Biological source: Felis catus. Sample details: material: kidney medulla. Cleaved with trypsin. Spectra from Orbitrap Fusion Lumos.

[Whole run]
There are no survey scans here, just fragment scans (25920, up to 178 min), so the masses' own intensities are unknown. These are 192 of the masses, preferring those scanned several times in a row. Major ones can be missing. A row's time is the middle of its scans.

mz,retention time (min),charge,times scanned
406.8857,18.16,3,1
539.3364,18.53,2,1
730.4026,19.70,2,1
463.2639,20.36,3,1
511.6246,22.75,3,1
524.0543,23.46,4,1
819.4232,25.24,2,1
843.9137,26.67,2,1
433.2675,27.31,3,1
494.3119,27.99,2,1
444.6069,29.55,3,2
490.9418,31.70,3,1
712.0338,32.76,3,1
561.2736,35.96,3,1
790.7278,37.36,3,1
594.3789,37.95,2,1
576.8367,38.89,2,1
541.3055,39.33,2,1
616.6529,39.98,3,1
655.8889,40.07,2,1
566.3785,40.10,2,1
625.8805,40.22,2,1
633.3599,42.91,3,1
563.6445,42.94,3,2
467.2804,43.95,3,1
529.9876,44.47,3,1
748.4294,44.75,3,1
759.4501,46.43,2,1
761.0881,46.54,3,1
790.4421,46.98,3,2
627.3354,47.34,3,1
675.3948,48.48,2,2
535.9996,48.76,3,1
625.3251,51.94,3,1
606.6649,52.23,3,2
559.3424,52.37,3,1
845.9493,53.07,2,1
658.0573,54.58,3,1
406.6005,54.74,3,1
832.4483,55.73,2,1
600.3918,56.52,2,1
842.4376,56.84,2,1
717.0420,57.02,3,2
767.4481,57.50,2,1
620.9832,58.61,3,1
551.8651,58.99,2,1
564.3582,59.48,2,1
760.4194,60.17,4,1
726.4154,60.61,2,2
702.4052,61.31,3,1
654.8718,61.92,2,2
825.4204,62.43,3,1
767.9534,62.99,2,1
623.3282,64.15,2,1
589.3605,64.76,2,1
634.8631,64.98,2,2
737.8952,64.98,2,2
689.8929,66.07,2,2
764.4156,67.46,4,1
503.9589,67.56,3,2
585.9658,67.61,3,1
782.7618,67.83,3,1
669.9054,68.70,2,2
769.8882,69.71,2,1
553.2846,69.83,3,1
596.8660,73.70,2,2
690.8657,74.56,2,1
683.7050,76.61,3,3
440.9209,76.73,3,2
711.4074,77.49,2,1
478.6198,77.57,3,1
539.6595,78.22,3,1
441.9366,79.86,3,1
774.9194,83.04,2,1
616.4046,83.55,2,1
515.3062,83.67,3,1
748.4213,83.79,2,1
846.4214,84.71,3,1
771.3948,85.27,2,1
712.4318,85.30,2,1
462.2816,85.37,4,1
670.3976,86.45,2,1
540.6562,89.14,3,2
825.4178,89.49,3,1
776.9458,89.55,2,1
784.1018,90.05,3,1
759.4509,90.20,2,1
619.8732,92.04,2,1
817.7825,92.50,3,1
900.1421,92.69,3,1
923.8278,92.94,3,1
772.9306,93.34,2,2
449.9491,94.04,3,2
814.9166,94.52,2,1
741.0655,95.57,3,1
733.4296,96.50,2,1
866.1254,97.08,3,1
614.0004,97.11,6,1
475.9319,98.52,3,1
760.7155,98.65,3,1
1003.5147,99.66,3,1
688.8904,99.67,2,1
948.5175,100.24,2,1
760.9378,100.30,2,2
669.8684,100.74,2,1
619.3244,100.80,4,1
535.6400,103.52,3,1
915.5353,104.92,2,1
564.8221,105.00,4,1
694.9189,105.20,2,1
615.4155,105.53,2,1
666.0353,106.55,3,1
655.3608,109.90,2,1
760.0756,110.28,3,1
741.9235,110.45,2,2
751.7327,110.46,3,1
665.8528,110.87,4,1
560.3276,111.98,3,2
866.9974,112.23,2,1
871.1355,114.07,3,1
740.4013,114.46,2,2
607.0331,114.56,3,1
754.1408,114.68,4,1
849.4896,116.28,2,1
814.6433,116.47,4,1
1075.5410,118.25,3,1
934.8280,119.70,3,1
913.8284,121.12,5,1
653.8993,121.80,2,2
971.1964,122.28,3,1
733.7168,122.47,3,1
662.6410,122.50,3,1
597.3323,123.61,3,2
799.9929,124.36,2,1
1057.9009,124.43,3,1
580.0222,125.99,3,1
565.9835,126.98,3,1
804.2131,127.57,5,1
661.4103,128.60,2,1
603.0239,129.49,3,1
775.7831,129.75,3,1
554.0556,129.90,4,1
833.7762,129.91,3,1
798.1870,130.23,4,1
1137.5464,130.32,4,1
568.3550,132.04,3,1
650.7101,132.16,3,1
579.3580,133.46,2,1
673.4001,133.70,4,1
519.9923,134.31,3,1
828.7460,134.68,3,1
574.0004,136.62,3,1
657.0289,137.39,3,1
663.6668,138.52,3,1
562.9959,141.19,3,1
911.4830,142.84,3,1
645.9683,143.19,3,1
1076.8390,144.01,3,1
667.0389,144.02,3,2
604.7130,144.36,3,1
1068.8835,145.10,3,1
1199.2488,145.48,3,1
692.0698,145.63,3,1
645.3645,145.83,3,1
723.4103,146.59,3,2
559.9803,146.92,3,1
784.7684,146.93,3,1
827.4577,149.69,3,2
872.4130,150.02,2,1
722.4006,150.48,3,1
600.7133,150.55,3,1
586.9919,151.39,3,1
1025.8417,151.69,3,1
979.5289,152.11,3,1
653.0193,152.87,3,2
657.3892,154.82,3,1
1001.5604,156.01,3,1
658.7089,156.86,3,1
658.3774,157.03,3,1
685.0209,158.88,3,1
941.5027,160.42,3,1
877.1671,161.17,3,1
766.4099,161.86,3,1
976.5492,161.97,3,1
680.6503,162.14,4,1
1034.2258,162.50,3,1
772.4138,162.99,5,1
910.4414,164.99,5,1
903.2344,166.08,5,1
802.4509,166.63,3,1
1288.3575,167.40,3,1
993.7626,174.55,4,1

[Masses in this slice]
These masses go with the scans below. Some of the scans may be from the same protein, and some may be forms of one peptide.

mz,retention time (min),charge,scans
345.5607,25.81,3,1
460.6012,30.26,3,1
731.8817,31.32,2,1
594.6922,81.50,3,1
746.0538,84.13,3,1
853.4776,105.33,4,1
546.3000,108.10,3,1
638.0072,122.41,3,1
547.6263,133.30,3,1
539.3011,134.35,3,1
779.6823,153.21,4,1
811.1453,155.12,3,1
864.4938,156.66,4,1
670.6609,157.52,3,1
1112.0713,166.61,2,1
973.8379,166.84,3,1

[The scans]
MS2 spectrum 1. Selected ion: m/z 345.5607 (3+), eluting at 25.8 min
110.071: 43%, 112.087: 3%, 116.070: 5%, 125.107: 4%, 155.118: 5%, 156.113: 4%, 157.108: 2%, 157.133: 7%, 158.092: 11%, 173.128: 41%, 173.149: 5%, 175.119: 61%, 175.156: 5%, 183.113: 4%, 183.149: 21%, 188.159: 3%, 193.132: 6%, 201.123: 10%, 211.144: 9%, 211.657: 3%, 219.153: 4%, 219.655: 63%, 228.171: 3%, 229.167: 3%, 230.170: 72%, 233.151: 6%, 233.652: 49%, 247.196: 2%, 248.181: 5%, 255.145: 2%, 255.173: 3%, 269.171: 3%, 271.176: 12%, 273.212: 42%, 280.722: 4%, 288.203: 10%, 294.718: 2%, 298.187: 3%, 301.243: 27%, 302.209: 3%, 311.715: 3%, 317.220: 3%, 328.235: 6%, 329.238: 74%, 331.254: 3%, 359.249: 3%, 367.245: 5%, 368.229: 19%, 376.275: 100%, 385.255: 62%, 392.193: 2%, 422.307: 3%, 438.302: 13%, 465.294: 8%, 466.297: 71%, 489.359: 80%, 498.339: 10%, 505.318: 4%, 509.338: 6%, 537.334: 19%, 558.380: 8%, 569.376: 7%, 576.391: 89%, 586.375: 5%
First choice: [TMT6plex]-VHAIPLR (secure)
Interpreted peaks:
110.071: 43% = Imm-H, 112.087: 3% = Imm-R-NH3, 116.070: 5% = n/a, 125.107: 4% = n/a, 155.118: 5% = n/a, 156.113: 4% = n/a, 157.108: 2% = y1-H2O, 157.133: 7% = n/a, 158.092: 11% = y1-NH3, 173.128: 41% = n/a, 173.149: 5% = n/a, 175.119: 61% = y1, 175.156: 5% = n/a, 183.113: 4% = n/a, 183.149: 21% = internal IP-CO, 188.159: 3% = n/a, 193.132: 6% = y3^2, 201.123: 10% = n/a, 211.144: 9% = internal IP, 211.657: 3% = n/a, 219.153: 4% = n/a, 219.655: 63% = n/a, 228.171: 3% = n/a, 229.167: 3% = n/a, 230.170: 72% = whole tag, 233.151: 6% = n/a, 233.652: 49% = b2^2, 247.196: 2% = n/a, 248.181: 5% = n/a, 255.145: 2% = n/a, 255.173: 3% = n/a, 269.171: 3% = b3^2, 271.176: 12% = y2-NH3, 273.212: 42% = n/a, 280.722: 4% = n/a, 288.203: 10% = y2, 294.718: 2% = n/a, 298.187: 3% = n/a, 301.243: 27% = a1, 302.209: 3% = n/a, 311.715: 3% = n/a, 317.220: 3% = n/a, 328.235: 6% = n/a, 329.238: 74% = b1, 331.254: 3% = n/a, 359.249: 3% = n/a, 367.245: 5% = y3-H2O, 368.229: 19% = y3-NH3, 376.275: 100% = n/a, 385.255: 62% = y3, 392.193: 2% = n/a, 422.307: 3% = n/a, 438.302: 13% = a2, 465.294: 8% = n/a, 466.297: 71% = b2, 489.359: 80% = n/a, 498.339: 10% = y4, 505.318: 4% = n/a, 509.338: 6% = a3, 537.334: 19% = b3, 558.380: 8% = n/a, 569.376: 7% = y5, 576.391: 89% = n/a, 586.375: 5% = n/a

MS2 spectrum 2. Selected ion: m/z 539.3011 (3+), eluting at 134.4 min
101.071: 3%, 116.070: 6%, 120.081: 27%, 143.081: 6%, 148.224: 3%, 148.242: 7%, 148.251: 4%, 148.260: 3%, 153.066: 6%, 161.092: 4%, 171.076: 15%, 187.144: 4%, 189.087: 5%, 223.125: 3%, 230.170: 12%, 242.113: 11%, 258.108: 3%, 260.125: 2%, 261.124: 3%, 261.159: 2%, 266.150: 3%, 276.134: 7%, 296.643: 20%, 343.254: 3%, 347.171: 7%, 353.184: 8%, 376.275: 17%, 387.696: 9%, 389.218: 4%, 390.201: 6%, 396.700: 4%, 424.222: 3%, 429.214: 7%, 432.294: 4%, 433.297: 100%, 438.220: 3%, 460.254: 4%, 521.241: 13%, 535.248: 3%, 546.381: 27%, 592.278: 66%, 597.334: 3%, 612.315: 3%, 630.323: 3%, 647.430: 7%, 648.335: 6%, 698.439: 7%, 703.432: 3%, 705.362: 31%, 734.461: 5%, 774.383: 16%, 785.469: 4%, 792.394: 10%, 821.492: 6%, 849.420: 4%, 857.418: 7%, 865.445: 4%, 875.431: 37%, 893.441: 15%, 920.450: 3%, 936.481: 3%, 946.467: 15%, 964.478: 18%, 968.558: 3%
First choice: STAFQLFSSTLGK[TMT6plex] (secure)
Interpreted peaks:
101.071: 3% = Imm-Q, 116.070: 6% = n/a, 120.081: 27% = Imm-F, 143.081: 6% = n/a, 148.224: 3% = n/a, 148.242: 7% = n/a, 148.251: 4% = n/a, 148.260: 3% = n/a, 153.066: 6% = n/a, 161.092: 4% = a2, 171.076: 15% = b2-H2O, 187.144: 4% = n/a, 189.087: 5% = b2, 223.125: 3% = n/a, 230.170: 12% = whole tag, 242.113: 11% = b3-H2O, 258.108: 3% = n/a, 260.125: 2% = b3, 261.124: 3% = n/a, 261.159: 2% = n/a, 266.150: 3% = n/a, 276.134: 7% = n/a, 296.643: 20% = n/a, 343.254: 3% = n/a, 347.171: 7% = internal AFQ, 353.184: 8% = n/a, 376.275: 17% = y1, 387.696: 9% = n/a, 389.218: 4% = internal FQL, 390.201: 6% = n/a, 396.700: 4% = n/a, 424.222: 3% = n/a, 429.214: 7% = n/a, 432.294: 4% = n/a, 433.297: 100% = y2, 438.220: 3% = n/a, 460.254: 4% = internal AFQL, 521.241: 13% = n/a, 535.248: 3% = b5, 546.381: 27% = y3, 592.278: 66% = n/a, 597.334: 3% = n/a, 612.315: 3% = n/a, 630.323: 3% = b6-H2O, 647.430: 7% = y4, 648.335: 6% = b6, 698.439: 7% = n/a, 703.432: 3% = n/a, 705.362: 31% = n/a, 734.461: 5% = y5, 774.383: 16% = n/a, 785.469: 4% = n/a, 792.394: 10% = n/a, 821.492: 6% = y6, 849.420: 4% = n/a, 857.418: 7% = n/a, 865.445: 4% = n/a, 875.431: 37% = n/a, 893.441: 15% = n/a, 920.450: 3% = n/a, 936.481: 3% = n/a, 946.467: 15% = n/a, 964.478: 18% = n/a, 968.558: 3% = y7

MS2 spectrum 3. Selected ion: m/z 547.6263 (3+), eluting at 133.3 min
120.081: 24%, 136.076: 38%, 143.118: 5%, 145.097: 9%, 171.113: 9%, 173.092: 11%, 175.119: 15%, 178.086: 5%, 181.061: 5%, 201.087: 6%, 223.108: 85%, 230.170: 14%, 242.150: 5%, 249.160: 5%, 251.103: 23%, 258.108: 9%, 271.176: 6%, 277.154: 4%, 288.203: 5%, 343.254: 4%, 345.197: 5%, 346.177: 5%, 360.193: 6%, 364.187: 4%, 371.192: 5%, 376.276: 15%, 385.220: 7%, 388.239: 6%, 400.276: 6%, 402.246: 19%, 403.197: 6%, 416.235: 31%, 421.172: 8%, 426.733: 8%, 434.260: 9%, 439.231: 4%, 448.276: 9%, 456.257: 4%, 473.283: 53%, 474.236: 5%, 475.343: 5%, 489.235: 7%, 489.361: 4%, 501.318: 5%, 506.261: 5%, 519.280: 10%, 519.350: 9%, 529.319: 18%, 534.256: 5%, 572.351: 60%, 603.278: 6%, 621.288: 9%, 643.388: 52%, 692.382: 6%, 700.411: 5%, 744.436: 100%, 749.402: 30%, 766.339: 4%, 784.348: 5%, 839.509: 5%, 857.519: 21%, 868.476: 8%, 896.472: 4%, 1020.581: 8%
First choice: SYLGAEYITAVANLR (secure)
Interpreted peaks:
120.081: 24% = n/a, 136.076: 38% = Imm-Y, 143.118: 5% = internal LG-CO, 145.097: 9% = internal TA-CO, 171.113: 9% = internal LG, 173.092: 11% = internal TA, 175.119: 15% = y1, 178.086: 5% = n/a, 181.061: 5% = n/a, 201.087: 6% = internal AE, 223.108: 85% = a2, 230.170: 14% = n/a, 242.150: 5% = internal LGA, 249.160: 5% = internal YL-CO, 251.103: 23% = b2, 258.108: 9% = internal GAE, 271.176: 6% = y2-NH3, 277.154: 4% = internal YL, 288.203: 5% = y2, 343.254: 4% = n/a, 345.197: 5% = n/a, 346.177: 5% = b3-H2O, 360.193: 6% = n/a, 364.187: 4% = b3, 371.192: 5% = internal LGAE, 376.276: 15% = n/a, 385.220: 7% = y3-NH3, 388.239: 6% = n/a, 400.276: 6% = n/a, 402.246: 19% = y3, 403.197: 6% = b4-H2O, 416.235: 31% = n/a, 421.172: 8% = internal GAEY, 426.733: 8% = n/a, 434.260: 9% = n/a, 439.231: 4% = n/a, 448.276: 9% = n/a, 456.257: 4% = y4-NH3, 473.283: 53% = y4, 474.236: 5% = b5-H2O, 475.343: 5% = n/a, 489.235: 7% = n/a, 489.361: 4% = n/a, 501.318: 5% = n/a, 506.261: 5% = n/a, 519.280: 10% = n/a, 519.350: 9% = n/a, 529.319: 18% = n/a, 534.256: 5% = n/a, 572.351: 60% = y5, 603.278: 6% = b6-H2O, 621.288: 9% = b6, 643.388: 52% = y6, 692.382: 6% = n/a, 700.411: 5% = n/a, 744.436: 100% = y7, 749.402: 30% = n/a, 766.339: 4% = b7-H2O, 784.348: 5% = b7, 839.509: 5% = y8-H2O, 857.519: 21% = y8, 868.476: 8% = n/a, 896.472: 4% = n/a, 1020.581: 8% = y9

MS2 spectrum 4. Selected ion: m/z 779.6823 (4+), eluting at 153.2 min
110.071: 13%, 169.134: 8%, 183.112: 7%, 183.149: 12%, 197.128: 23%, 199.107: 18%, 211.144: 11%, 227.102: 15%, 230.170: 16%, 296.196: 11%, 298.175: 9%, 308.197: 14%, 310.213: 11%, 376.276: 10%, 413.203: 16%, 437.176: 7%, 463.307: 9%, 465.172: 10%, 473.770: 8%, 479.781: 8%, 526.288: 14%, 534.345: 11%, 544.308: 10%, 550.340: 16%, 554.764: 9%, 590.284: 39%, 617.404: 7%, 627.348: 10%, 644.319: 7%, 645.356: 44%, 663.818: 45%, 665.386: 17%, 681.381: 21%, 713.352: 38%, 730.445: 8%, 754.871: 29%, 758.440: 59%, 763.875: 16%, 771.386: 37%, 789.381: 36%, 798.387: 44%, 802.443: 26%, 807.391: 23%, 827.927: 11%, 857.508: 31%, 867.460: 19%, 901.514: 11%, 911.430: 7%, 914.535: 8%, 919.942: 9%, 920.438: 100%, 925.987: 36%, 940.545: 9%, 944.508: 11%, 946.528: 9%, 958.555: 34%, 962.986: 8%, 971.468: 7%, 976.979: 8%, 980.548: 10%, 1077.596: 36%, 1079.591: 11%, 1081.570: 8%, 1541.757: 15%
First choice: [TMT6plex]-AGWTIVTPPIPVIPDDHPLWMSSK[TMT6plex] (secure)
Interpreted peaks:
110.071: 13% = Imm-H, 169.134: 8% = n/a, 183.112: 7% = n/a, 183.149: 12% = n/a, 197.128: 23% = n/a, 199.107: 18% = n/a, 211.144: 11% = n/a, 227.102: 15% = n/a, 230.170: 16% = whole tag, 296.196: 11% = n/a, 298.175: 9% = internal VTP, 308.197: 14% = internal PPI, 310.213: 11% = internal IPV, 376.276: 10% = y1, 413.203: 16% = n/a, 437.176: 7% = n/a, 463.307: 9% = y2, 465.172: 10% = internal PDDH, 473.770: 8% = n/a, 479.781: 8% = n/a, 526.288: 14% = n/a, 534.345: 11% = n/a, 544.308: 10% = b3, 550.340: 16% = y3, 554.764: 9% = n/a, 590.284: 39% = n/a, 617.404: 7% = internal PPIPVI, 627.348: 10% = b4-H2O, 644.319: 7% = n/a, 645.356: 44% = b4, 663.818: 45% = n/a, 665.386: 17% = n/a, 681.381: 21% = y4, 713.352: 38% = n/a, 730.445: 8% = a5, 754.871: 29% = n/a, 758.440: 59% = b5, 763.875: 16% = n/a, 771.386: 37% = y11^2, 789.381: 36% = n/a, 798.387: 44% = n/a, 802.443: 26% = n/a, 807.391: 23% = n/a, 827.927: 11% = y12^2, 857.508: 31% = b6, 867.460: 19% = y5, 901.514: 11% = n/a, 911.430: 7% = n/a, 914.535: 8% = n/a, 919.942: 9% = n/a, 920.438: 100% = n/a, 925.987: 36% = y14^2, 940.545: 9% = b7-H2O, 944.508: 11% = n/a, 946.528: 9% = n/a, 958.555: 34% = b7, 962.986: 8% = n/a, 971.468: 7% = n/a, 976.979: 8% = n/a, 980.548: 10% = y6, 1077.596: 36% = y7, 1079.591: 11% = y17^2, 1081.570: 8% = n/a, 1541.757: 15% = y11

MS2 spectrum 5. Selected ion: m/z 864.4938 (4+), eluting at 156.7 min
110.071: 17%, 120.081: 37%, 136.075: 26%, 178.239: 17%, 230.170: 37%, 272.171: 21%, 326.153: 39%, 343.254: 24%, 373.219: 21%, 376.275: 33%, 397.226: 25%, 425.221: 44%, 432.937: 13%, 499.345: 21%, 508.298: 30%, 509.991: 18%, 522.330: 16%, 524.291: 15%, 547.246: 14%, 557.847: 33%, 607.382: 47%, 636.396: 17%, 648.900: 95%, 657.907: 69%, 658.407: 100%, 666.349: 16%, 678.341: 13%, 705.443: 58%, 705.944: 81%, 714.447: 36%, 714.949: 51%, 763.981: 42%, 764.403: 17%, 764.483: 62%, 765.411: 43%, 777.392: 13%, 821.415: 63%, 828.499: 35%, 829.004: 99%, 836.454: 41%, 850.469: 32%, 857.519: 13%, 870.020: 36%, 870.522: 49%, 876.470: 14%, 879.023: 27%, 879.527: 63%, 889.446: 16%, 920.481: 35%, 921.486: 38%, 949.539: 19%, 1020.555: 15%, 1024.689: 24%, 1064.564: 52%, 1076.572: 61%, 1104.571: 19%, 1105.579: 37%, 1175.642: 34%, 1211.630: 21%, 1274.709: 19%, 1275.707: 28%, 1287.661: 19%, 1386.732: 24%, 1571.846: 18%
First choice: [TMT6plex]-K[TMT6plex]EVVEAVTIVETPPMVVVGVVGYVETPR (secure)
Interpreted peaks:
110.071: 17% = n/a, 120.081: 37% = n/a, 136.075: 26% = Imm-Y, 178.239: 17% = n/a, 230.170: 37% = whole tag, 272.171: 21% = y2, 326.153: 39% = internal PPM, 343.254: 24% = n/a, 373.219: 21% = y3, 376.275: 33% = n/a, 397.226: 25% = n/a, 425.221: 44% = internal PPMV, 432.937: 13% = n/a, 499.345: 21% = n/a, 508.298: 30% = n/a, 509.991: 18% = n/a, 522.330: 16% = b5^2, 524.291: 15% = internal PPMVV, 547.246: 14% = n/a, 557.847: 33% = b6^2, 607.382: 47% = b7^2, 636.396: 17% = n/a, 648.900: 95% = b8-H2O^2, 657.907: 69% = b8^2, 658.407: 100% = b8^2 iso1, 666.349: 16% = n/a, 678.341: 13% = n/a, 705.443: 58% = b9-H2O^2, 705.944: 81% = b9-H2O^2 iso1, 714.447: 36% = b9^2, 714.949: 51% = b9^2 iso1, 763.981: 42% = b10^2, 764.403: 17% = n/a, 764.483: 62% = b10^2 iso1, 765.411: 43% = n/a, 777.392: 13% = n/a, 821.415: 63% = y7, 828.499: 35% = b11^2, 829.004: 99% = n/a, 836.454: 41% = n/a, 850.469: 32% = n/a, 857.519: 13% = n/a, 870.020: 36% = b12-H2O^2, 870.522: 49% = b12-NH3^2, 876.470: 14% = n/a, 879.023: 27% = b12^2, 879.527: 63% = n/a, 889.446: 16% = n/a, 920.481: 35% = y8, 921.486: 38% = y8 iso1, 949.539: 19% = n/a, 1020.555: 15% = n/a, 1024.689: 24% = n/a, 1064.564: 52% = n/a, 1076.572: 61% = y10, 1104.571: 19% = n/a, 1105.579: 37% = n/a, 1175.642: 34% = y11, 1211.630: 21% = n/a, 1274.709: 19% = y12, 1275.707: 28% = y12 iso1, 1287.661: 19% = n/a, 1386.732: 24% = n/a, 1571.846: 18% = n/a

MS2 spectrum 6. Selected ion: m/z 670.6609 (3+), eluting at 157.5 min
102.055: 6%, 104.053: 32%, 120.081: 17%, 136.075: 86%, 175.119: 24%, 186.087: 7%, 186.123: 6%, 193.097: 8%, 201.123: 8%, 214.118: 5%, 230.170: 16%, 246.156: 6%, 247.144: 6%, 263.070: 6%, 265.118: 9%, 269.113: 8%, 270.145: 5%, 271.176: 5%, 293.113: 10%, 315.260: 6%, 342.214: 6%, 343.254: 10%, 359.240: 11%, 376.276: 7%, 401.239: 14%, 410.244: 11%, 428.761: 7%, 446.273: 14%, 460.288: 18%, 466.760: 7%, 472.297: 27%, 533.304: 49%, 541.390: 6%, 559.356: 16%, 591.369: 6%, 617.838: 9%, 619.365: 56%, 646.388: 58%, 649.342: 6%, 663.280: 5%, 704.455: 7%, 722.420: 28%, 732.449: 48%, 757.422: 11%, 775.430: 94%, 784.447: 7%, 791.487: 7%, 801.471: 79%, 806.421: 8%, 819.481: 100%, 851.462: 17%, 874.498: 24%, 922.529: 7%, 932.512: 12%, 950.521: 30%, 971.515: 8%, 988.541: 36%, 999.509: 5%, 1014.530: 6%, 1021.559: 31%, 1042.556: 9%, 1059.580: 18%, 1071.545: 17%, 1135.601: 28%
First choice: M[Oxidation]DTWLYLGYEYVTALR (secure)
Interpreted peaks:
102.055: 6% = Imm-E, 104.053: 32% = Imm-M, 120.081: 17% = n/a, 136.075: 86% = Imm-Y, 175.119: 24% = y1, 186.087: 7% = n/a, 186.123: 6% = n/a, 193.097: 8% = n/a, 201.123: 8% = n/a, 214.118: 5% = n/a, 230.170: 16% = n/a, 246.156: 6% = n/a, 247.144: 6% = n/a, 263.070: 6% = b2, 265.118: 9% = n/a, 269.113: 8% = n/a, 270.145: 5% = n/a, 271.176: 5% = y2-NH3, 293.113: 10% = n/a, 315.260: 6% = n/a, 342.214: 6% = y3-NH3, 343.254: 10% = n/a, 359.240: 11% = y3, 376.276: 7% = n/a, 401.239: 14% = n/a, 410.244: 11% = n/a, 428.761: 7% = n/a, 446.273: 14% = n/a, 460.288: 18% = y4, 466.760: 7% = n/a, 472.297: 27% = n/a, 533.304: 49% = n/a, 541.390: 6% = n/a, 559.356: 16% = y5, 591.369: 6% = n/a, 617.838: 9% = n/a, 619.365: 56% = n/a, 646.388: 58% = n/a, 649.342: 6% = n/a, 663.280: 5% = b5, 704.455: 7% = n/a, 722.420: 28% = y6, 732.449: 48% = n/a, 757.422: 11% = n/a, 775.430: 94% = n/a, 784.447: 7% = n/a, 791.487: 7% = n/a, 801.471: 79% = n/a, 806.421: 8% = n/a, 819.481: 100% = n/a, 851.462: 17% = y7, 874.498: 24% = n/a, 922.529: 7% = n/a, 932.512: 12% = n/a, 950.521: 30% = n/a, 971.515: 8% = n/a, 988.541: 36% = n/a, 999.509: 5% = n/a, 1014.530: 6% = y8, 1021.559: 31% = n/a, 1042.556: 9% = n/a, 1059.580: 18% = n/a, 1071.545: 17% = y9, 1135.601: 28% = n/a

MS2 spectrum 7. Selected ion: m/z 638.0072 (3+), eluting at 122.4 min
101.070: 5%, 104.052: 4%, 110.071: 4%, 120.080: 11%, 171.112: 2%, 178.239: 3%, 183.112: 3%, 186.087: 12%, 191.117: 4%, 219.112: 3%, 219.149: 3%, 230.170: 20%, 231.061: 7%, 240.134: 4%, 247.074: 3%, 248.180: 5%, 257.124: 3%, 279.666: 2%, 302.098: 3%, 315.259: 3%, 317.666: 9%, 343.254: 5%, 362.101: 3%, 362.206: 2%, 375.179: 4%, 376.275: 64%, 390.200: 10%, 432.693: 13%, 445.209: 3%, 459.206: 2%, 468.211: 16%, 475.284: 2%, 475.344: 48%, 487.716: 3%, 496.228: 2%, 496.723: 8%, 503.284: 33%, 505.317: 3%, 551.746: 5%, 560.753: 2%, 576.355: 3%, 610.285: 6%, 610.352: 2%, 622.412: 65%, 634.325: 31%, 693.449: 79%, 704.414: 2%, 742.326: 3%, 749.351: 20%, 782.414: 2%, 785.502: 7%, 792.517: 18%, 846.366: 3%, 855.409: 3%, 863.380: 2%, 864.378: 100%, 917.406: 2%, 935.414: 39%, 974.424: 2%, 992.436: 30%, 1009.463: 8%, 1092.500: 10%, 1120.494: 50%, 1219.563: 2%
First choice: [TMT6plex]-C[Carbamidomethyl]LMDDAGQVAFVK[TMT6plex] (secure)
Interpreted peaks:
101.070: 5% = Imm-Q, 104.052: 4% = Imm-M, 110.071: 4% = n/a, 120.080: 11% = Imm-F, 171.112: 2% = internal VA, 178.239: 3% = n/a, 183.112: 3% = n/a, 186.087: 12% = internal GQ, 191.117: 4% = internal AF-CO, 219.112: 3% = internal AF, 219.149: 3% = n/a, 230.170: 20% = whole tag, 231.061: 7% = internal DD, 240.134: 4% = n/a, 247.074: 3% = internal MD, 248.180: 5% = n/a, 257.124: 3% = internal AGQ, 279.666: 2% = n/a, 302.098: 3% = internal DDA, 315.259: 3% = n/a, 317.666: 9% = n/a, 343.254: 5% = n/a, 362.101: 3% = internal MDD, 362.206: 2% = a1, 375.179: 4% = n/a, 376.275: 64% = y1, 390.200: 10% = b1, 432.693: 13% = n/a, 445.209: 3% = n/a, 459.206: 2% = n/a, 468.211: 16% = n/a, 475.284: 2% = a2, 475.344: 48% = y2, 487.716: 3% = n/a, 496.228: 2% = n/a, 496.723: 8% = n/a, 503.284: 33% = b2, 505.317: 3% = n/a, 551.746: 5% = n/a, 560.753: 2% = n/a, 576.355: 3% = n/a, 610.285: 6% = n/a, 610.352: 2% = n/a, 622.412: 65% = y3, 634.325: 31% = b3, 693.449: 79% = y4, 704.414: 2% = n/a, 742.326: 3% = n/a, 749.351: 20% = b4, 782.414: 2% = n/a, 785.502: 7% = n/a, 792.517: 18% = y5, 846.366: 3% = b5-H2O, 855.409: 3% = n/a, 863.380: 2% = n/a, 864.378: 100% = b5, 917.406: 2% = b6-H2O, 935.414: 39% = b6, 974.424: 2% = b7-H2O, 992.436: 30% = b7, 1009.463: 8% = n/a, 1092.500: 10% = a8, 1120.494: 50% = b8, 1219.563: 2% = b9

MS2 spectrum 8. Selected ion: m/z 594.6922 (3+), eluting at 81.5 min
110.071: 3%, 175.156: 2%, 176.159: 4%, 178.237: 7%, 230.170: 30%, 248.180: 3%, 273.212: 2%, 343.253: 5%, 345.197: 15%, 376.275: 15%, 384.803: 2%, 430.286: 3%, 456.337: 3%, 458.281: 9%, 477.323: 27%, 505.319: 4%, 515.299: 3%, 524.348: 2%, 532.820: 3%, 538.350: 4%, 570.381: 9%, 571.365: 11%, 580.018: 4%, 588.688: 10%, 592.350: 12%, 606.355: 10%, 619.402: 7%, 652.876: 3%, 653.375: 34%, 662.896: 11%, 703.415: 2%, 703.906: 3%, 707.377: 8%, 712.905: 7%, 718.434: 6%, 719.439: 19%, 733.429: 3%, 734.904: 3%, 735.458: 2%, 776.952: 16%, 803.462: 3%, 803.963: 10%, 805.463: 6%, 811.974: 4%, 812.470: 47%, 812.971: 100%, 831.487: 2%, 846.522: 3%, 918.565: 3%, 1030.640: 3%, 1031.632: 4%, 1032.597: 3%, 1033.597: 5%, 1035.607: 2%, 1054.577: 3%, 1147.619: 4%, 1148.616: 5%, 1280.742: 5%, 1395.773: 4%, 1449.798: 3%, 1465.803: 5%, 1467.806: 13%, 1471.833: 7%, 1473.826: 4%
First choice: [TMT6plex]-DLLFK[TMT6plex]DDTK[TMT6plex] (secure)
Interpreted peaks:
110.071: 3% = n/a, 175.156: 2% = n/a, 176.159: 4% = n/a, 178.237: 7% = n/a, 230.170: 30% = whole tag, 248.180: 3% = n/a, 273.212: 2% = n/a, 343.253: 5% = n/a, 345.197: 15% = b1, 376.275: 15% = y1, 384.803: 2% = n/a, 430.286: 3% = a2, 456.337: 3% = n/a, 458.281: 9% = b2, 477.323: 27% = y2, 505.319: 4% = n/a, 515.299: 3% = n/a, 524.348: 2% = n/a, 532.820: 3% = y5^2, 538.350: 4% = b5^2, 570.381: 9% = n/a, 571.365: 11% = b3, 580.018: 4% = n/a, 588.688: 10% = prec-H2O^3, 592.350: 12% = y3, 606.355: 10% = y6^2, 619.402: 7% = n/a, 652.876: 3% = n/a, 653.375: 34% = b7^2, 662.896: 11% = y7^2, 703.415: 2% = n/a, 703.906: 3% = b8^2, 707.377: 8% = y4, 712.905: 7% = n/a, 718.434: 6% = b4, 719.439: 19% = y8^2, 733.429: 3% = n/a, 734.904: 3% = n/a, 735.458: 2% = n/a, 776.952: 16% = n/a, 803.462: 3% = n/a, 803.963: 10% = n/a, 805.463: 6% = n/a, 811.974: 4% = n/a, 812.470: 47% = n/a, 812.971: 100% = n/a, 831.487: 2% = n/a, 846.522: 3% = n/a, 918.565: 3% = n/a, 1030.640: 3% = n/a, 1031.632: 4% = n/a, 1032.597: 3% = n/a, 1033.597: 5% = n/a, 1035.607: 2% = n/a, 1054.577: 3% = n/a, 1147.619: 4% = n/a, 1148.616: 5% = n/a, 1280.742: 5% = n/a, 1395.773: 4% = n/a, 1449.798: 3% = n/a, 1465.803: 5% = n/a, 1467.806: 13% = n/a, 1471.833: 7% = n/a, 1473.826: 4% = n/a

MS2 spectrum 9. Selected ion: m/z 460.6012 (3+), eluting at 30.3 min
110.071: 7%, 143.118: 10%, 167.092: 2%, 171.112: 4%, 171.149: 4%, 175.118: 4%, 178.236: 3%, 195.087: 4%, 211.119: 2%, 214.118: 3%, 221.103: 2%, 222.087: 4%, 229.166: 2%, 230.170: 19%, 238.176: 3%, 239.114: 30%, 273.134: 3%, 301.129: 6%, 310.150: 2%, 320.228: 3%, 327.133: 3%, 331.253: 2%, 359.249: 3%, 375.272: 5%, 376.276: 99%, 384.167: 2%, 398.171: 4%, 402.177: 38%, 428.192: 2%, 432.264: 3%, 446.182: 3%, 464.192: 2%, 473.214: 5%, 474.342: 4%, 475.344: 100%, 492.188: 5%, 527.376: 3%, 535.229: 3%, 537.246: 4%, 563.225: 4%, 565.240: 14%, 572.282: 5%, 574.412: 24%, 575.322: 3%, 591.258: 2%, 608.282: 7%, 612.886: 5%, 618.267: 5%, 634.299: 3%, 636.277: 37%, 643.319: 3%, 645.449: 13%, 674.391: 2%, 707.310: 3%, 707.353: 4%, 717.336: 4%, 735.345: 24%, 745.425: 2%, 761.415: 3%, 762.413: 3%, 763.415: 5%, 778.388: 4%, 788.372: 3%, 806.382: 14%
First choice: THYYAVAVVK[TMT6plex] (secure)
Interpreted peaks:
110.071: 7% = Imm-H, 143.118: 10% = internal AV-CO, 167.092: 2% = n/a, 171.112: 4% = internal AV, 171.149: 4% = n/a, 175.118: 4% = n/a, 178.236: 3% = n/a, 195.087: 4% = n/a, 211.119: 2% = a2, 214.118: 3% = n/a, 221.103: 2% = b2-H2O, 222.087: 4% = n/a, 229.166: 2% = n/a, 230.170: 19% = whole tag, 238.176: 3% = y2^2, 239.114: 30% = b2, 273.134: 3% = internal HY-CO, 301.129: 6% = internal HY, 310.150: 2% = n/a, 320.228: 3% = n/a, 327.133: 3% = internal YY, 331.253: 2% = n/a, 359.249: 3% = y1-NH3, 375.272: 5% = n/a, 376.276: 99% = y1, 384.167: 2% = b3-H2O, 398.171: 4% = internal YYA, 402.177: 38% = b3, 428.192: 2% = n/a, 432.264: 3% = n/a, 446.182: 3% = n/a, 464.192: 2% = internal HYY, 473.214: 5% = n/a, 474.342: 4% = n/a, 475.344: 100% = y2, 492.188: 5% = n/a, 527.376: 3% = n/a, 535.229: 3% = internal HYYA, 537.246: 4% = a4, 563.225: 4% = n/a, 565.240: 14% = b4, 572.282: 5% = n/a, 574.412: 24% = y3, 575.322: 3% = n/a, 591.258: 2% = n/a, 608.282: 7% = a5, 612.886: 5% = n/a, 618.267: 5% = b5-H2O, 634.299: 3% = n/a, 636.277: 37% = b5, 643.319: 3% = n/a, 645.449: 13% = y4, 674.391: 2% = n/a, 707.310: 3% = n/a, 707.353: 4% = a6, 717.336: 4% = b6-H2O, 735.345: 24% = b6, 745.425: 2% = n/a, 761.415: 3% = n/a, 762.413: 3% = n/a, 763.415: 5% = n/a, 778.388: 4% = a7, 788.372: 3% = b7-H2O, 806.382: 14% = b7

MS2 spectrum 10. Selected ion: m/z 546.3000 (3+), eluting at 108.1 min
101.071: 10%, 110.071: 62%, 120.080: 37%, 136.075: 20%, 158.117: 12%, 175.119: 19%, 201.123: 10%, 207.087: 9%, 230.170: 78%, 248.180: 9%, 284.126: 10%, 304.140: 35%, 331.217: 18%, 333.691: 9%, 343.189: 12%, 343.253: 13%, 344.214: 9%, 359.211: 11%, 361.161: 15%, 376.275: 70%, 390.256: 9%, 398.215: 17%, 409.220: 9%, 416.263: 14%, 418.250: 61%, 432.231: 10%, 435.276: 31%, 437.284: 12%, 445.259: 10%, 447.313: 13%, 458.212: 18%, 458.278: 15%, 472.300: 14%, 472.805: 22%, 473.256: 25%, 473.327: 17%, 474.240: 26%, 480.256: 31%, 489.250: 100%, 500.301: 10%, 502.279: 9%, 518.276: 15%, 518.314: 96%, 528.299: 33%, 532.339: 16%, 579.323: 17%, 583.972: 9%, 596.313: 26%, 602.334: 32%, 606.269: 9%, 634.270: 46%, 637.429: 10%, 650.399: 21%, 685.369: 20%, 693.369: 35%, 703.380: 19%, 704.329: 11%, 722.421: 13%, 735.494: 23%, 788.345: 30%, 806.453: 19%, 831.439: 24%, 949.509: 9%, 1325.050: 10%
First choice: [TMT6plex]-DGSLTQLNVAFSR (secure)
Interpreted peaks:
101.071: 10% = Imm-Q, 110.071: 62% = n/a, 120.080: 37% = Imm-F, 136.075: 20% = n/a, 158.117: 12% = n/a, 175.119: 19% = y1, 201.123: 10% = n/a, 207.087: 9% = n/a, 230.170: 78% = whole tag, 248.180: 9% = n/a, 284.126: 10% = n/a, 304.140: 35% = n/a, 331.217: 18% = n/a, 333.691: 9% = n/a, 343.189: 12% = n/a, 343.253: 13% = n/a, 344.214: 9% = n/a, 359.211: 11% = n/a, 361.161: 15% = n/a, 376.275: 70% = n/a, 390.256: 9% = n/a, 398.215: 17% = n/a, 409.220: 9% = y3, 416.263: 14% = n/a, 418.250: 61% = n/a, 432.231: 10% = n/a, 435.276: 31% = n/a, 437.284: 12% = n/a, 445.259: 10% = n/a, 447.313: 13% = n/a, 458.212: 18% = n/a, 458.278: 15% = n/a, 472.300: 14% = n/a, 472.805: 22% = n/a, 473.256: 25% = n/a, 473.327: 17% = n/a, 474.240: 26% = n/a, 480.256: 31% = y4, 489.250: 100% = b3, 500.301: 10% = n/a, 502.279: 9% = n/a, 518.276: 15% = y9^2, 518.314: 96% = n/a, 528.299: 33% = n/a, 532.339: 16% = n/a, 579.323: 17% = y5, 583.972: 9% = n/a, 596.313: 26% = n/a, 602.334: 32% = b4, 606.269: 9% = n/a, 634.270: 46% = n/a, 637.429: 10% = n/a, 650.399: 21% = n/a, 685.369: 20% = b5-H2O, 693.369: 35% = y6, 703.380: 19% = b5, 704.329: 11% = n/a, 722.421: 13% = n/a, 735.494: 23% = n/a, 788.345: 30% = n/a, 806.453: 19% = y7, 831.439: 24% = b6, 949.509: 9% = n/a, 1325.050: 10% = n/a

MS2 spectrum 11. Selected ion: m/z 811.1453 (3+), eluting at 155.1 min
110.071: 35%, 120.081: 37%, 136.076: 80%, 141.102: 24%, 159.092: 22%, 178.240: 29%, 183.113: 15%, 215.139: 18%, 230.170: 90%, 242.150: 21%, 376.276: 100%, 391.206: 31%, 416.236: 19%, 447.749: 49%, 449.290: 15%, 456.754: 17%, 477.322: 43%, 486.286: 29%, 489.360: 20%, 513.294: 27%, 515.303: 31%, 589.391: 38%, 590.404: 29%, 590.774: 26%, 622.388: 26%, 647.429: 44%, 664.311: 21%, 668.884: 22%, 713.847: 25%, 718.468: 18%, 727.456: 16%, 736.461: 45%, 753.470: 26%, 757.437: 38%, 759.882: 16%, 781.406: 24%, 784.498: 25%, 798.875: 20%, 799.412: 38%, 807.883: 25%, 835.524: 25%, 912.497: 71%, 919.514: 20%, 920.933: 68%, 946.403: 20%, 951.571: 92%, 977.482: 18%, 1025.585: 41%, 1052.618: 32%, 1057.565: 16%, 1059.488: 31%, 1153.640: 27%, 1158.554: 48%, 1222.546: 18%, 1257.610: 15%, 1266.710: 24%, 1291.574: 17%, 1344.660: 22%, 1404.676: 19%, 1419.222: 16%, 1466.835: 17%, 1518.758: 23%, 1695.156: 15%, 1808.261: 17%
First choice: [TMT6plex]-QQPESLLQLLTPTYITK[TMT6plex] (secure)
Interpreted peaks:
110.071: 35% = n/a, 120.081: 37% = n/a, 136.076: 80% = Imm-Y, 141.102: 24% = n/a, 159.092: 22% = n/a, 178.240: 29% = n/a, 183.113: 15% = n/a, 215.139: 18% = n/a, 230.170: 90% = whole tag, 242.150: 21% = n/a, 376.276: 100% = y1, 391.206: 31% = n/a, 416.236: 19% = n/a, 447.749: 49% = n/a, 449.290: 15% = n/a, 456.754: 17% = n/a, 477.322: 43% = y2, 486.286: 29% = b2, 489.360: 20% = n/a, 513.294: 27% = n/a, 515.303: 31% = n/a, 589.391: 38% = n/a, 590.404: 29% = y3, 590.774: 26% = n/a, 622.388: 26% = n/a, 647.429: 44% = n/a, 664.311: 21% = n/a, 668.884: 22% = n/a, 713.847: 25% = n/a, 718.468: 18% = n/a, 727.456: 16% = n/a, 736.461: 45% = n/a, 753.470: 26% = y4, 757.437: 38% = n/a, 759.882: 16% = n/a, 781.406: 24% = b5-H2O, 784.498: 25% = n/a, 798.875: 20% = n/a, 799.412: 38% = b5, 807.883: 25% = n/a, 835.524: 25% = n/a, 912.497: 71% = b6, 919.514: 20% = n/a, 920.933: 68% = n/a, 946.403: 20% = n/a, 951.571: 92% = y6, 977.482: 18% = n/a, 1025.585: 41% = b7, 1052.618: 32% = y7, 1057.565: 16% = n/a, 1059.488: 31% = n/a, 1153.640: 27% = b8, 1158.554: 48% = n/a, 1222.546: 18% = n/a, 1257.610: 15% = n/a, 1266.710: 24% = n/a, 1291.574: 17% = n/a, 1344.660: 22% = n/a, 1404.676: 19% = n/a, 1419.222: 16% = n/a, 1466.835: 17% = n/a, 1518.758: 23% = n/a, 1695.156: 15% = n/a, 1808.261: 17% = n/a

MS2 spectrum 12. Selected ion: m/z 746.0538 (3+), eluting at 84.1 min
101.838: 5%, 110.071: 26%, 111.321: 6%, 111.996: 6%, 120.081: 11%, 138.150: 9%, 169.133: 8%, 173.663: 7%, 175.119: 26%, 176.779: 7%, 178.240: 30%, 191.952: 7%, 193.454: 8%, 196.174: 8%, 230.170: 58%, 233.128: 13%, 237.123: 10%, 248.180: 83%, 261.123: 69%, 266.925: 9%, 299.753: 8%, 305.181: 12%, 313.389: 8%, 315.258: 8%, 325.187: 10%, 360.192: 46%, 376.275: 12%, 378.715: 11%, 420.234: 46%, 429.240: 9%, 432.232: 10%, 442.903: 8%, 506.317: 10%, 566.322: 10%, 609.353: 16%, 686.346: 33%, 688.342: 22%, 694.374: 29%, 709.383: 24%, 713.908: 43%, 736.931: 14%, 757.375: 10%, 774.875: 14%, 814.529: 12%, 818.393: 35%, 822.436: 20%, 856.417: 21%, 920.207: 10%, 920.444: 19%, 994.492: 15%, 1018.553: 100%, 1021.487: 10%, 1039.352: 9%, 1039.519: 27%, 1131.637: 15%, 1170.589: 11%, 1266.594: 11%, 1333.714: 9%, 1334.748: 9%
First choice: [TMT6plex]-LHEFTISGTTYAPEGEVR (secure)
Interpreted peaks:
101.838: 5% = n/a, 110.071: 26% = Imm-H, 111.321: 6% = n/a, 111.996: 6% = n/a, 120.081: 11% = Imm-F, 138.150: 9% = n/a, 169.133: 8% = n/a, 173.663: 7% = n/a, 175.119: 26% = y1, 176.779: 7% = n/a, 178.240: 30% = n/a, 191.952: 7% = n/a, 193.454: 8% = n/a, 196.174: 8% = n/a, 230.170: 58% = whole tag, 233.128: 13% = n/a, 237.123: 10% = n/a, 248.180: 83% = n/a, 261.123: 69% = n/a, 266.925: 9% = n/a, 299.753: 8% = n/a, 305.181: 12% = b3^2, 313.389: 8% = n/a, 315.258: 8% = a1, 325.187: 10% = n/a, 360.192: 46% = n/a, 376.275: 12% = n/a, 378.715: 11% = b4^2, 420.234: 46% = b5-H2O^2, 429.240: 9% = b5^2, 432.232: 10% = n/a, 442.903: 8% = n/a, 506.317: 10% = n/a, 566.322: 10% = n/a, 609.353: 16% = b3, 686.346: 33% = y6, 688.342: 22% = n/a, 694.374: 29% = n/a, 709.383: 24% = n/a, 713.908: 43% = n/a, 736.931: 14% = n/a, 757.375: 10% = y7, 774.875: 14% = n/a, 814.529: 12% = n/a, 818.393: 35% = n/a, 822.436: 20% = n/a, 856.417: 21% = n/a, 920.207: 10% = n/a, 920.444: 19% = y8, 994.492: 15% = n/a, 1018.553: 100% = n/a, 1021.487: 10% = y9, 1039.352: 9% = n/a, 1039.519: 27% = n/a, 1131.637: 15% = n/a, 1170.589: 11% = n/a, 1266.594: 11% = y12, 1333.714: 9% = n/a, 1334.748: 9% = n/a

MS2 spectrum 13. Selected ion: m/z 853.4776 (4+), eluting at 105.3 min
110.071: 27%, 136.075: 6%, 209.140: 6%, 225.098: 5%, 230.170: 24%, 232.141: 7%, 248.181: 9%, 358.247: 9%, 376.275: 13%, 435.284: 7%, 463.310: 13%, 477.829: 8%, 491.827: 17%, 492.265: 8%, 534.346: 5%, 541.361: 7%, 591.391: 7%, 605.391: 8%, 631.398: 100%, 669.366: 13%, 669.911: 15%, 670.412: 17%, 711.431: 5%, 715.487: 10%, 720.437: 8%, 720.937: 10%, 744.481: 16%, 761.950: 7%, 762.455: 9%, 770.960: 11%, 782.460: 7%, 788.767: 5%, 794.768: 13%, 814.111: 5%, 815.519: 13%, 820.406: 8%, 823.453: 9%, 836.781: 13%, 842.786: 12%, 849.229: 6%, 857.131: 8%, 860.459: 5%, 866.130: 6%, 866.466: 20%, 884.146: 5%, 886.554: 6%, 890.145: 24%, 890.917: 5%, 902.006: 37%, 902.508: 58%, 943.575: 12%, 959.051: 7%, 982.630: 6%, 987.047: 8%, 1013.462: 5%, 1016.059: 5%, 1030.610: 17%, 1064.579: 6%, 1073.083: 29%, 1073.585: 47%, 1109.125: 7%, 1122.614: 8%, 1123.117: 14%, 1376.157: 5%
First choice: [TMT6plex]-QK[TMT6plex]PGIVQETTFDLGGDVHSGAALPASK[TMT6plex] (secure)
Interpreted peaks:
110.071: 27% = Imm-H, 136.075: 6% = n/a, 209.140: 6% = n/a, 225.098: 5% = internal HS, 230.170: 24% = whole tag, 232.141: 7% = n/a, 248.181: 9% = n/a, 358.247: 9% = b2^2, 376.275: 13% = y1, 435.284: 7% = b4^2, 463.310: 13% = y2, 477.829: 8% = n/a, 491.827: 17% = b5^2, 492.265: 8% = n/a, 534.346: 5% = y3, 541.361: 7% = b6^2, 591.391: 7% = n/a, 605.391: 8% = b7^2, 631.398: 100% = y4, 669.366: 13% = n/a, 669.911: 15% = b8^2, 670.412: 17% = b8^2 iso1, 711.431: 5% = b9-H2O^2, 715.487: 10% = b2, 720.437: 8% = b9^2, 720.937: 10% = b9^2 iso1, 744.481: 16% = y5, 761.950: 7% = b10-H2O^2, 762.455: 9% = b10-H2O^2 iso1, 770.960: 11% = b10^2, 782.460: 7% = n/a, 788.767: 5% = n/a, 794.768: 13% = n/a, 814.111: 5% = n/a, 815.519: 13% = y6, 820.406: 8% = n/a, 823.453: 9% = n/a, 836.781: 13% = n/a, 842.786: 12% = n/a, 849.229: 6% = prec-NH3^4, 857.131: 8% = n/a, 860.459: 5% = n/a, 866.130: 6% = b21^3, 866.466: 20% = n/a, 884.146: 5% = n/a, 886.554: 6% = y7, 890.145: 24% = n/a, 890.917: 5% = n/a, 902.006: 37% = b12^2, 902.508: 58% = b12^2 iso1, 943.575: 12% = y8, 959.051: 7% = n/a, 982.630: 6% = n/a, 987.047: 8% = n/a, 1013.462: 5% = n/a, 1016.059: 5% = n/a, 1030.610: 17% = y9, 1064.579: 6% = b16-NH3^2, 1073.083: 29% = b16^2, 1073.585: 47% = b16^2 iso1, 1109.125: 7% = n/a, 1122.614: 8% = b17^2, 1123.117: 14% = b17^2 iso1, 1376.157: 5% = n/a

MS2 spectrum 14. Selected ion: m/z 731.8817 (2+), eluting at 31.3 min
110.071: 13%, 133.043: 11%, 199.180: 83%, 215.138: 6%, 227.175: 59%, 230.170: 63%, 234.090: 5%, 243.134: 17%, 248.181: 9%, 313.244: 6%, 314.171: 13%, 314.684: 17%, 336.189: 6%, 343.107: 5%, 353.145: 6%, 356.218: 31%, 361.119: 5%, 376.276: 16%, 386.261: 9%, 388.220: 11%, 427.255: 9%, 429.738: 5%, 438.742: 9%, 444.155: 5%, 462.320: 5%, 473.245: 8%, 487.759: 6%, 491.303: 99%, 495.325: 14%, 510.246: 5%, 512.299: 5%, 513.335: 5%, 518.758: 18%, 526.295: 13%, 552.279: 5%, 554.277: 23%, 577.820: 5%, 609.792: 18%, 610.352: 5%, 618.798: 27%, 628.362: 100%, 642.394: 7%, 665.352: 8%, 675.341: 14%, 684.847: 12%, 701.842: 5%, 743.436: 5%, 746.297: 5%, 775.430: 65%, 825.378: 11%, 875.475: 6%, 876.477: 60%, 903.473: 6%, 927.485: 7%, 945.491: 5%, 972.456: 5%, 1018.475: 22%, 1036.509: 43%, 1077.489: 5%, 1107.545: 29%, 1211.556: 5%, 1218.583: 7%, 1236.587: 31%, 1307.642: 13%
First choice: LLEAC[Carbamidomethyl]TFHK[TMT6plex]D (secure)
Interpreted peaks:
110.071: 13% = Imm-H, 133.043: 11% = Imm-C(cam), 199.180: 83% = a2, 215.138: 6% = internal LE-CO, 227.175: 59% = b2, 230.170: 63% = whole tag, 234.090: 5% = n/a, 243.134: 17% = internal LE, 248.181: 9% = n/a, 313.244: 6% = n/a, 314.171: 13% = internal LEA, 314.684: 17% = n/a, 336.189: 6% = n/a, 343.107: 5% = internal EAC[Carbamidomethyl]-H2O, 353.145: 6% = n/a, 356.218: 31% = b3, 361.119: 5% = internal EAC[Carbamidomethyl], 376.276: 16% = n/a, 386.261: 9% = n/a, 388.220: 11% = n/a, 427.255: 9% = b4, 429.738: 5% = y5-H2O^2, 438.742: 9% = y5^2, 444.155: 5% = n/a, 462.320: 5% = n/a, 473.245: 8% = n/a, 487.759: 6% = n/a, 491.303: 99% = y2, 495.325: 14% = internal HK[TMT6plex], 510.246: 5% = y6-NH3^2, 512.299: 5% = n/a, 513.335: 5% = n/a, 518.758: 18% = y6^2, 526.295: 13% = n/a, 552.279: 5% = n/a, 554.277: 23% = y7^2, 577.820: 5% = n/a, 609.792: 18% = y8-H2O^2, 610.352: 5% = y3-H2O, 618.798: 27% = y8^2, 628.362: 100% = y3, 642.394: 7% = internal FHK[TMT6plex], 665.352: 8% = n/a, 675.341: 14% = y9^2, 684.847: 12% = n/a, 701.842: 5% = n/a, 743.436: 5% = internal TFHK[TMT6plex], 746.297: 5% = n/a, 775.430: 65% = y4, 825.378: 11% = n/a, 875.475: 6% = n/a, 876.477: 60% = y5, 903.473: 6% = n/a, 927.485: 7% = n/a, 945.491: 5% = n/a, 972.456: 5% = b8, 1018.475: 22% = n/a, 1036.509: 43% = y6, 1077.489: 5% = n/a, 1107.545: 29% = y7, 1211.556: 5% = n/a, 1218.583: 7% = y8-H2O, 1236.587: 31% = y8, 1307.642: 13% = n/a

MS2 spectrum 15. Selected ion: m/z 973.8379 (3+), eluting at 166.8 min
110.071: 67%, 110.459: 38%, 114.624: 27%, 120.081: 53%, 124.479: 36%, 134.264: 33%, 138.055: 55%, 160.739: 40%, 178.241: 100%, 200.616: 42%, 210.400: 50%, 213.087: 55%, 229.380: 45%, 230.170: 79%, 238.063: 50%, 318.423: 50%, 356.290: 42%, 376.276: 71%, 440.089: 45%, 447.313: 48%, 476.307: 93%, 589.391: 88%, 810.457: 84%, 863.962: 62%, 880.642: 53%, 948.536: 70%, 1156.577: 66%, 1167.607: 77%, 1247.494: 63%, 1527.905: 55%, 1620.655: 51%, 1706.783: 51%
First choice: [TMT6plex]-FVIPDFMSFTSHIDELFESAK[TMT6plex] as its M+1 isotope (probable)
Interpreted peaks:
110.071: 67% = Imm-H, 110.459: 38% = n/a, 114.624: 27% = n/a, 120.081: 53% = Imm-F, 124.479: 36% = n/a, 134.264: 33% = n/a, 138.055: 55% = n/a, 160.739: 40% = n/a, 178.241: 100% = n/a, 200.616: 42% = n/a, 210.400: 50% = n/a, 213.087: 55% = n/a, 229.380: 45% = n/a, 230.170: 79% = whole tag, 238.063: 50% = n/a, 318.423: 50% = n/a, 356.290: 42% = n/a, 376.276: 71% = y1, 440.089: 45% = n/a, 447.313: 48% = y2, 476.307: 93% = b2, 589.391: 88% = b3, 810.457: 84% = y5, 863.962: 62% = n/a, 880.642: 53% = n/a, 948.536: 70% = b6, 1156.577: 66% = n/a, 1167.607: 77% = y8, 1247.494: 63% = n/a, 1527.905: 55% = n/a, 1620.655: 51% = n/a, 1706.783: 51% = n/a

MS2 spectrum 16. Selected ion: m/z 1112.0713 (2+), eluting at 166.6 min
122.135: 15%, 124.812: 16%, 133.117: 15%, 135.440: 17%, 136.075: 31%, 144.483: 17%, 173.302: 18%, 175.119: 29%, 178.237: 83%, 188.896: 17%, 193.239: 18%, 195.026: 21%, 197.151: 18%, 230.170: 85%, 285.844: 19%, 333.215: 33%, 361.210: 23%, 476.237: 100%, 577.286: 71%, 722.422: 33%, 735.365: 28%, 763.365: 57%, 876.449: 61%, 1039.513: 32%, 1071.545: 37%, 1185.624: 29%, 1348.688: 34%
Compared with scan 6, the neutral mass is about 213.17 Da heavier. The peaks in common include scan 6's y1, y6 and y9. Moved by the same mass: scan 6's b2 to 476.237, b5 to 876.449.
First choice: [TMT6plex]-MDTWLYLGYEYVTALR (secure)
Interpreted peaks:
122.135: 15% = n/a, 124.812: 16% = n/a, 133.117: 15% = n/a, 135.440: 17% = n/a, 136.075: 31% = Imm-Y, 144.483: 17% = n/a, 173.302: 18% = n/a, 175.119: 29% = y1, 178.237: 83% = n/a, 188.896: 17% = n/a, 193.239: 18% = n/a, 195.026: 21% = n/a, 197.151: 18% = n/a, 230.170: 85% = whole tag, 285.844: 19% = n/a, 333.215: 33% = a1, 361.210: 23% = b1, 476.237: 100% = b2, 577.286: 71% = b3, 722.422: 33% = y6, 735.365: 28% = a4, 763.365: 57% = b4, 876.449: 61% = b5, 1039.513: 32% = b6, 1071.545: 37% = y9, 1185.624: 29% = n/a, 1348.688: 34% = n/a

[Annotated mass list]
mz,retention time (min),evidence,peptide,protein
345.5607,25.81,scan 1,[TMT6plex]-VHAIPLR,GNB1
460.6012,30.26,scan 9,THYYAVAVVK[TMT6plex],Serotransferrin (A0ABI7XZV6)
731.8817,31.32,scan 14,LLEAC[Carbamidomethyl]TFHK[TMT6plex]D,Serotransferrin (A0ABI7XZV6)
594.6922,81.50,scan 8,[TMT6plex]-DLLFK[TMT6plex]DDTK[TMT6plex],Serotransferrin (A0ABI7XZV6)
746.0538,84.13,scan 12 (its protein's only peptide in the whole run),[TMT6plex]-LHEFTISGTTYAPEGEVR,ATP2A3 (rests on one peptide)
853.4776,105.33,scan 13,[TMT6plex]-QK[TMT6plex]PGIVQETTFDLGGDVHSGAALPASK[TMT6plex],AFDN
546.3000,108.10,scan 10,[TMT6plex]-DGSLTQLNVAFSR,POR
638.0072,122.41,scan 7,[TMT6plex]-C[Carbamidomethyl]LMDDAGQVAFVK[TMT6plex],Serotransferrin (A0ABI7XZV6)
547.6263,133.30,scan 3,SYLGAEYITAVANLR,Serotransferrin (A0ABI7XZV6)
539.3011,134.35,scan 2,STAFQLFSSTLGK[TMT6plex],Serotransferrin (A0ABI7XZV6)
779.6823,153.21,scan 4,[TMT6plex]-AGWTIVTPPIPVIPDDHPLWMSSK[TMT6plex],GATM
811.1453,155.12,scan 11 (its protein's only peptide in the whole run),[TMT6plex]-QQPESLLQLLTPTYITK[TMT6plex],SENP8 (rests on one peptide)
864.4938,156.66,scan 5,[TMT6plex]-K[TMT6plex]EVVEAVTIVETPPMVVVGVVGYVETPR,RPL3
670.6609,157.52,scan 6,M[Oxidation]DTWLYLGYEYVTALR,Serotransferrin (A0ABI7XZV6)
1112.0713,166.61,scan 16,[TMT6plex]-MDTWLYLGYEYVTALR,Serotransferrin (A0ABI7XZV6)
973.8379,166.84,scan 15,[TMT6plex]-FVIPDFMSFTSHIDELFESAK[TMT6plex] as its M+1 isotope,GLS

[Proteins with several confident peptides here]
- Scans 2, 3, 6, 7, 8, 9, 14 and 16: 7 peptides of Serotransferrin (TF, A0ABI7XZV6). These scans cover residues 112-121, 218-230, 303-315, 333-348, 657-665, 678-692 and 699-708 of its 708 residues.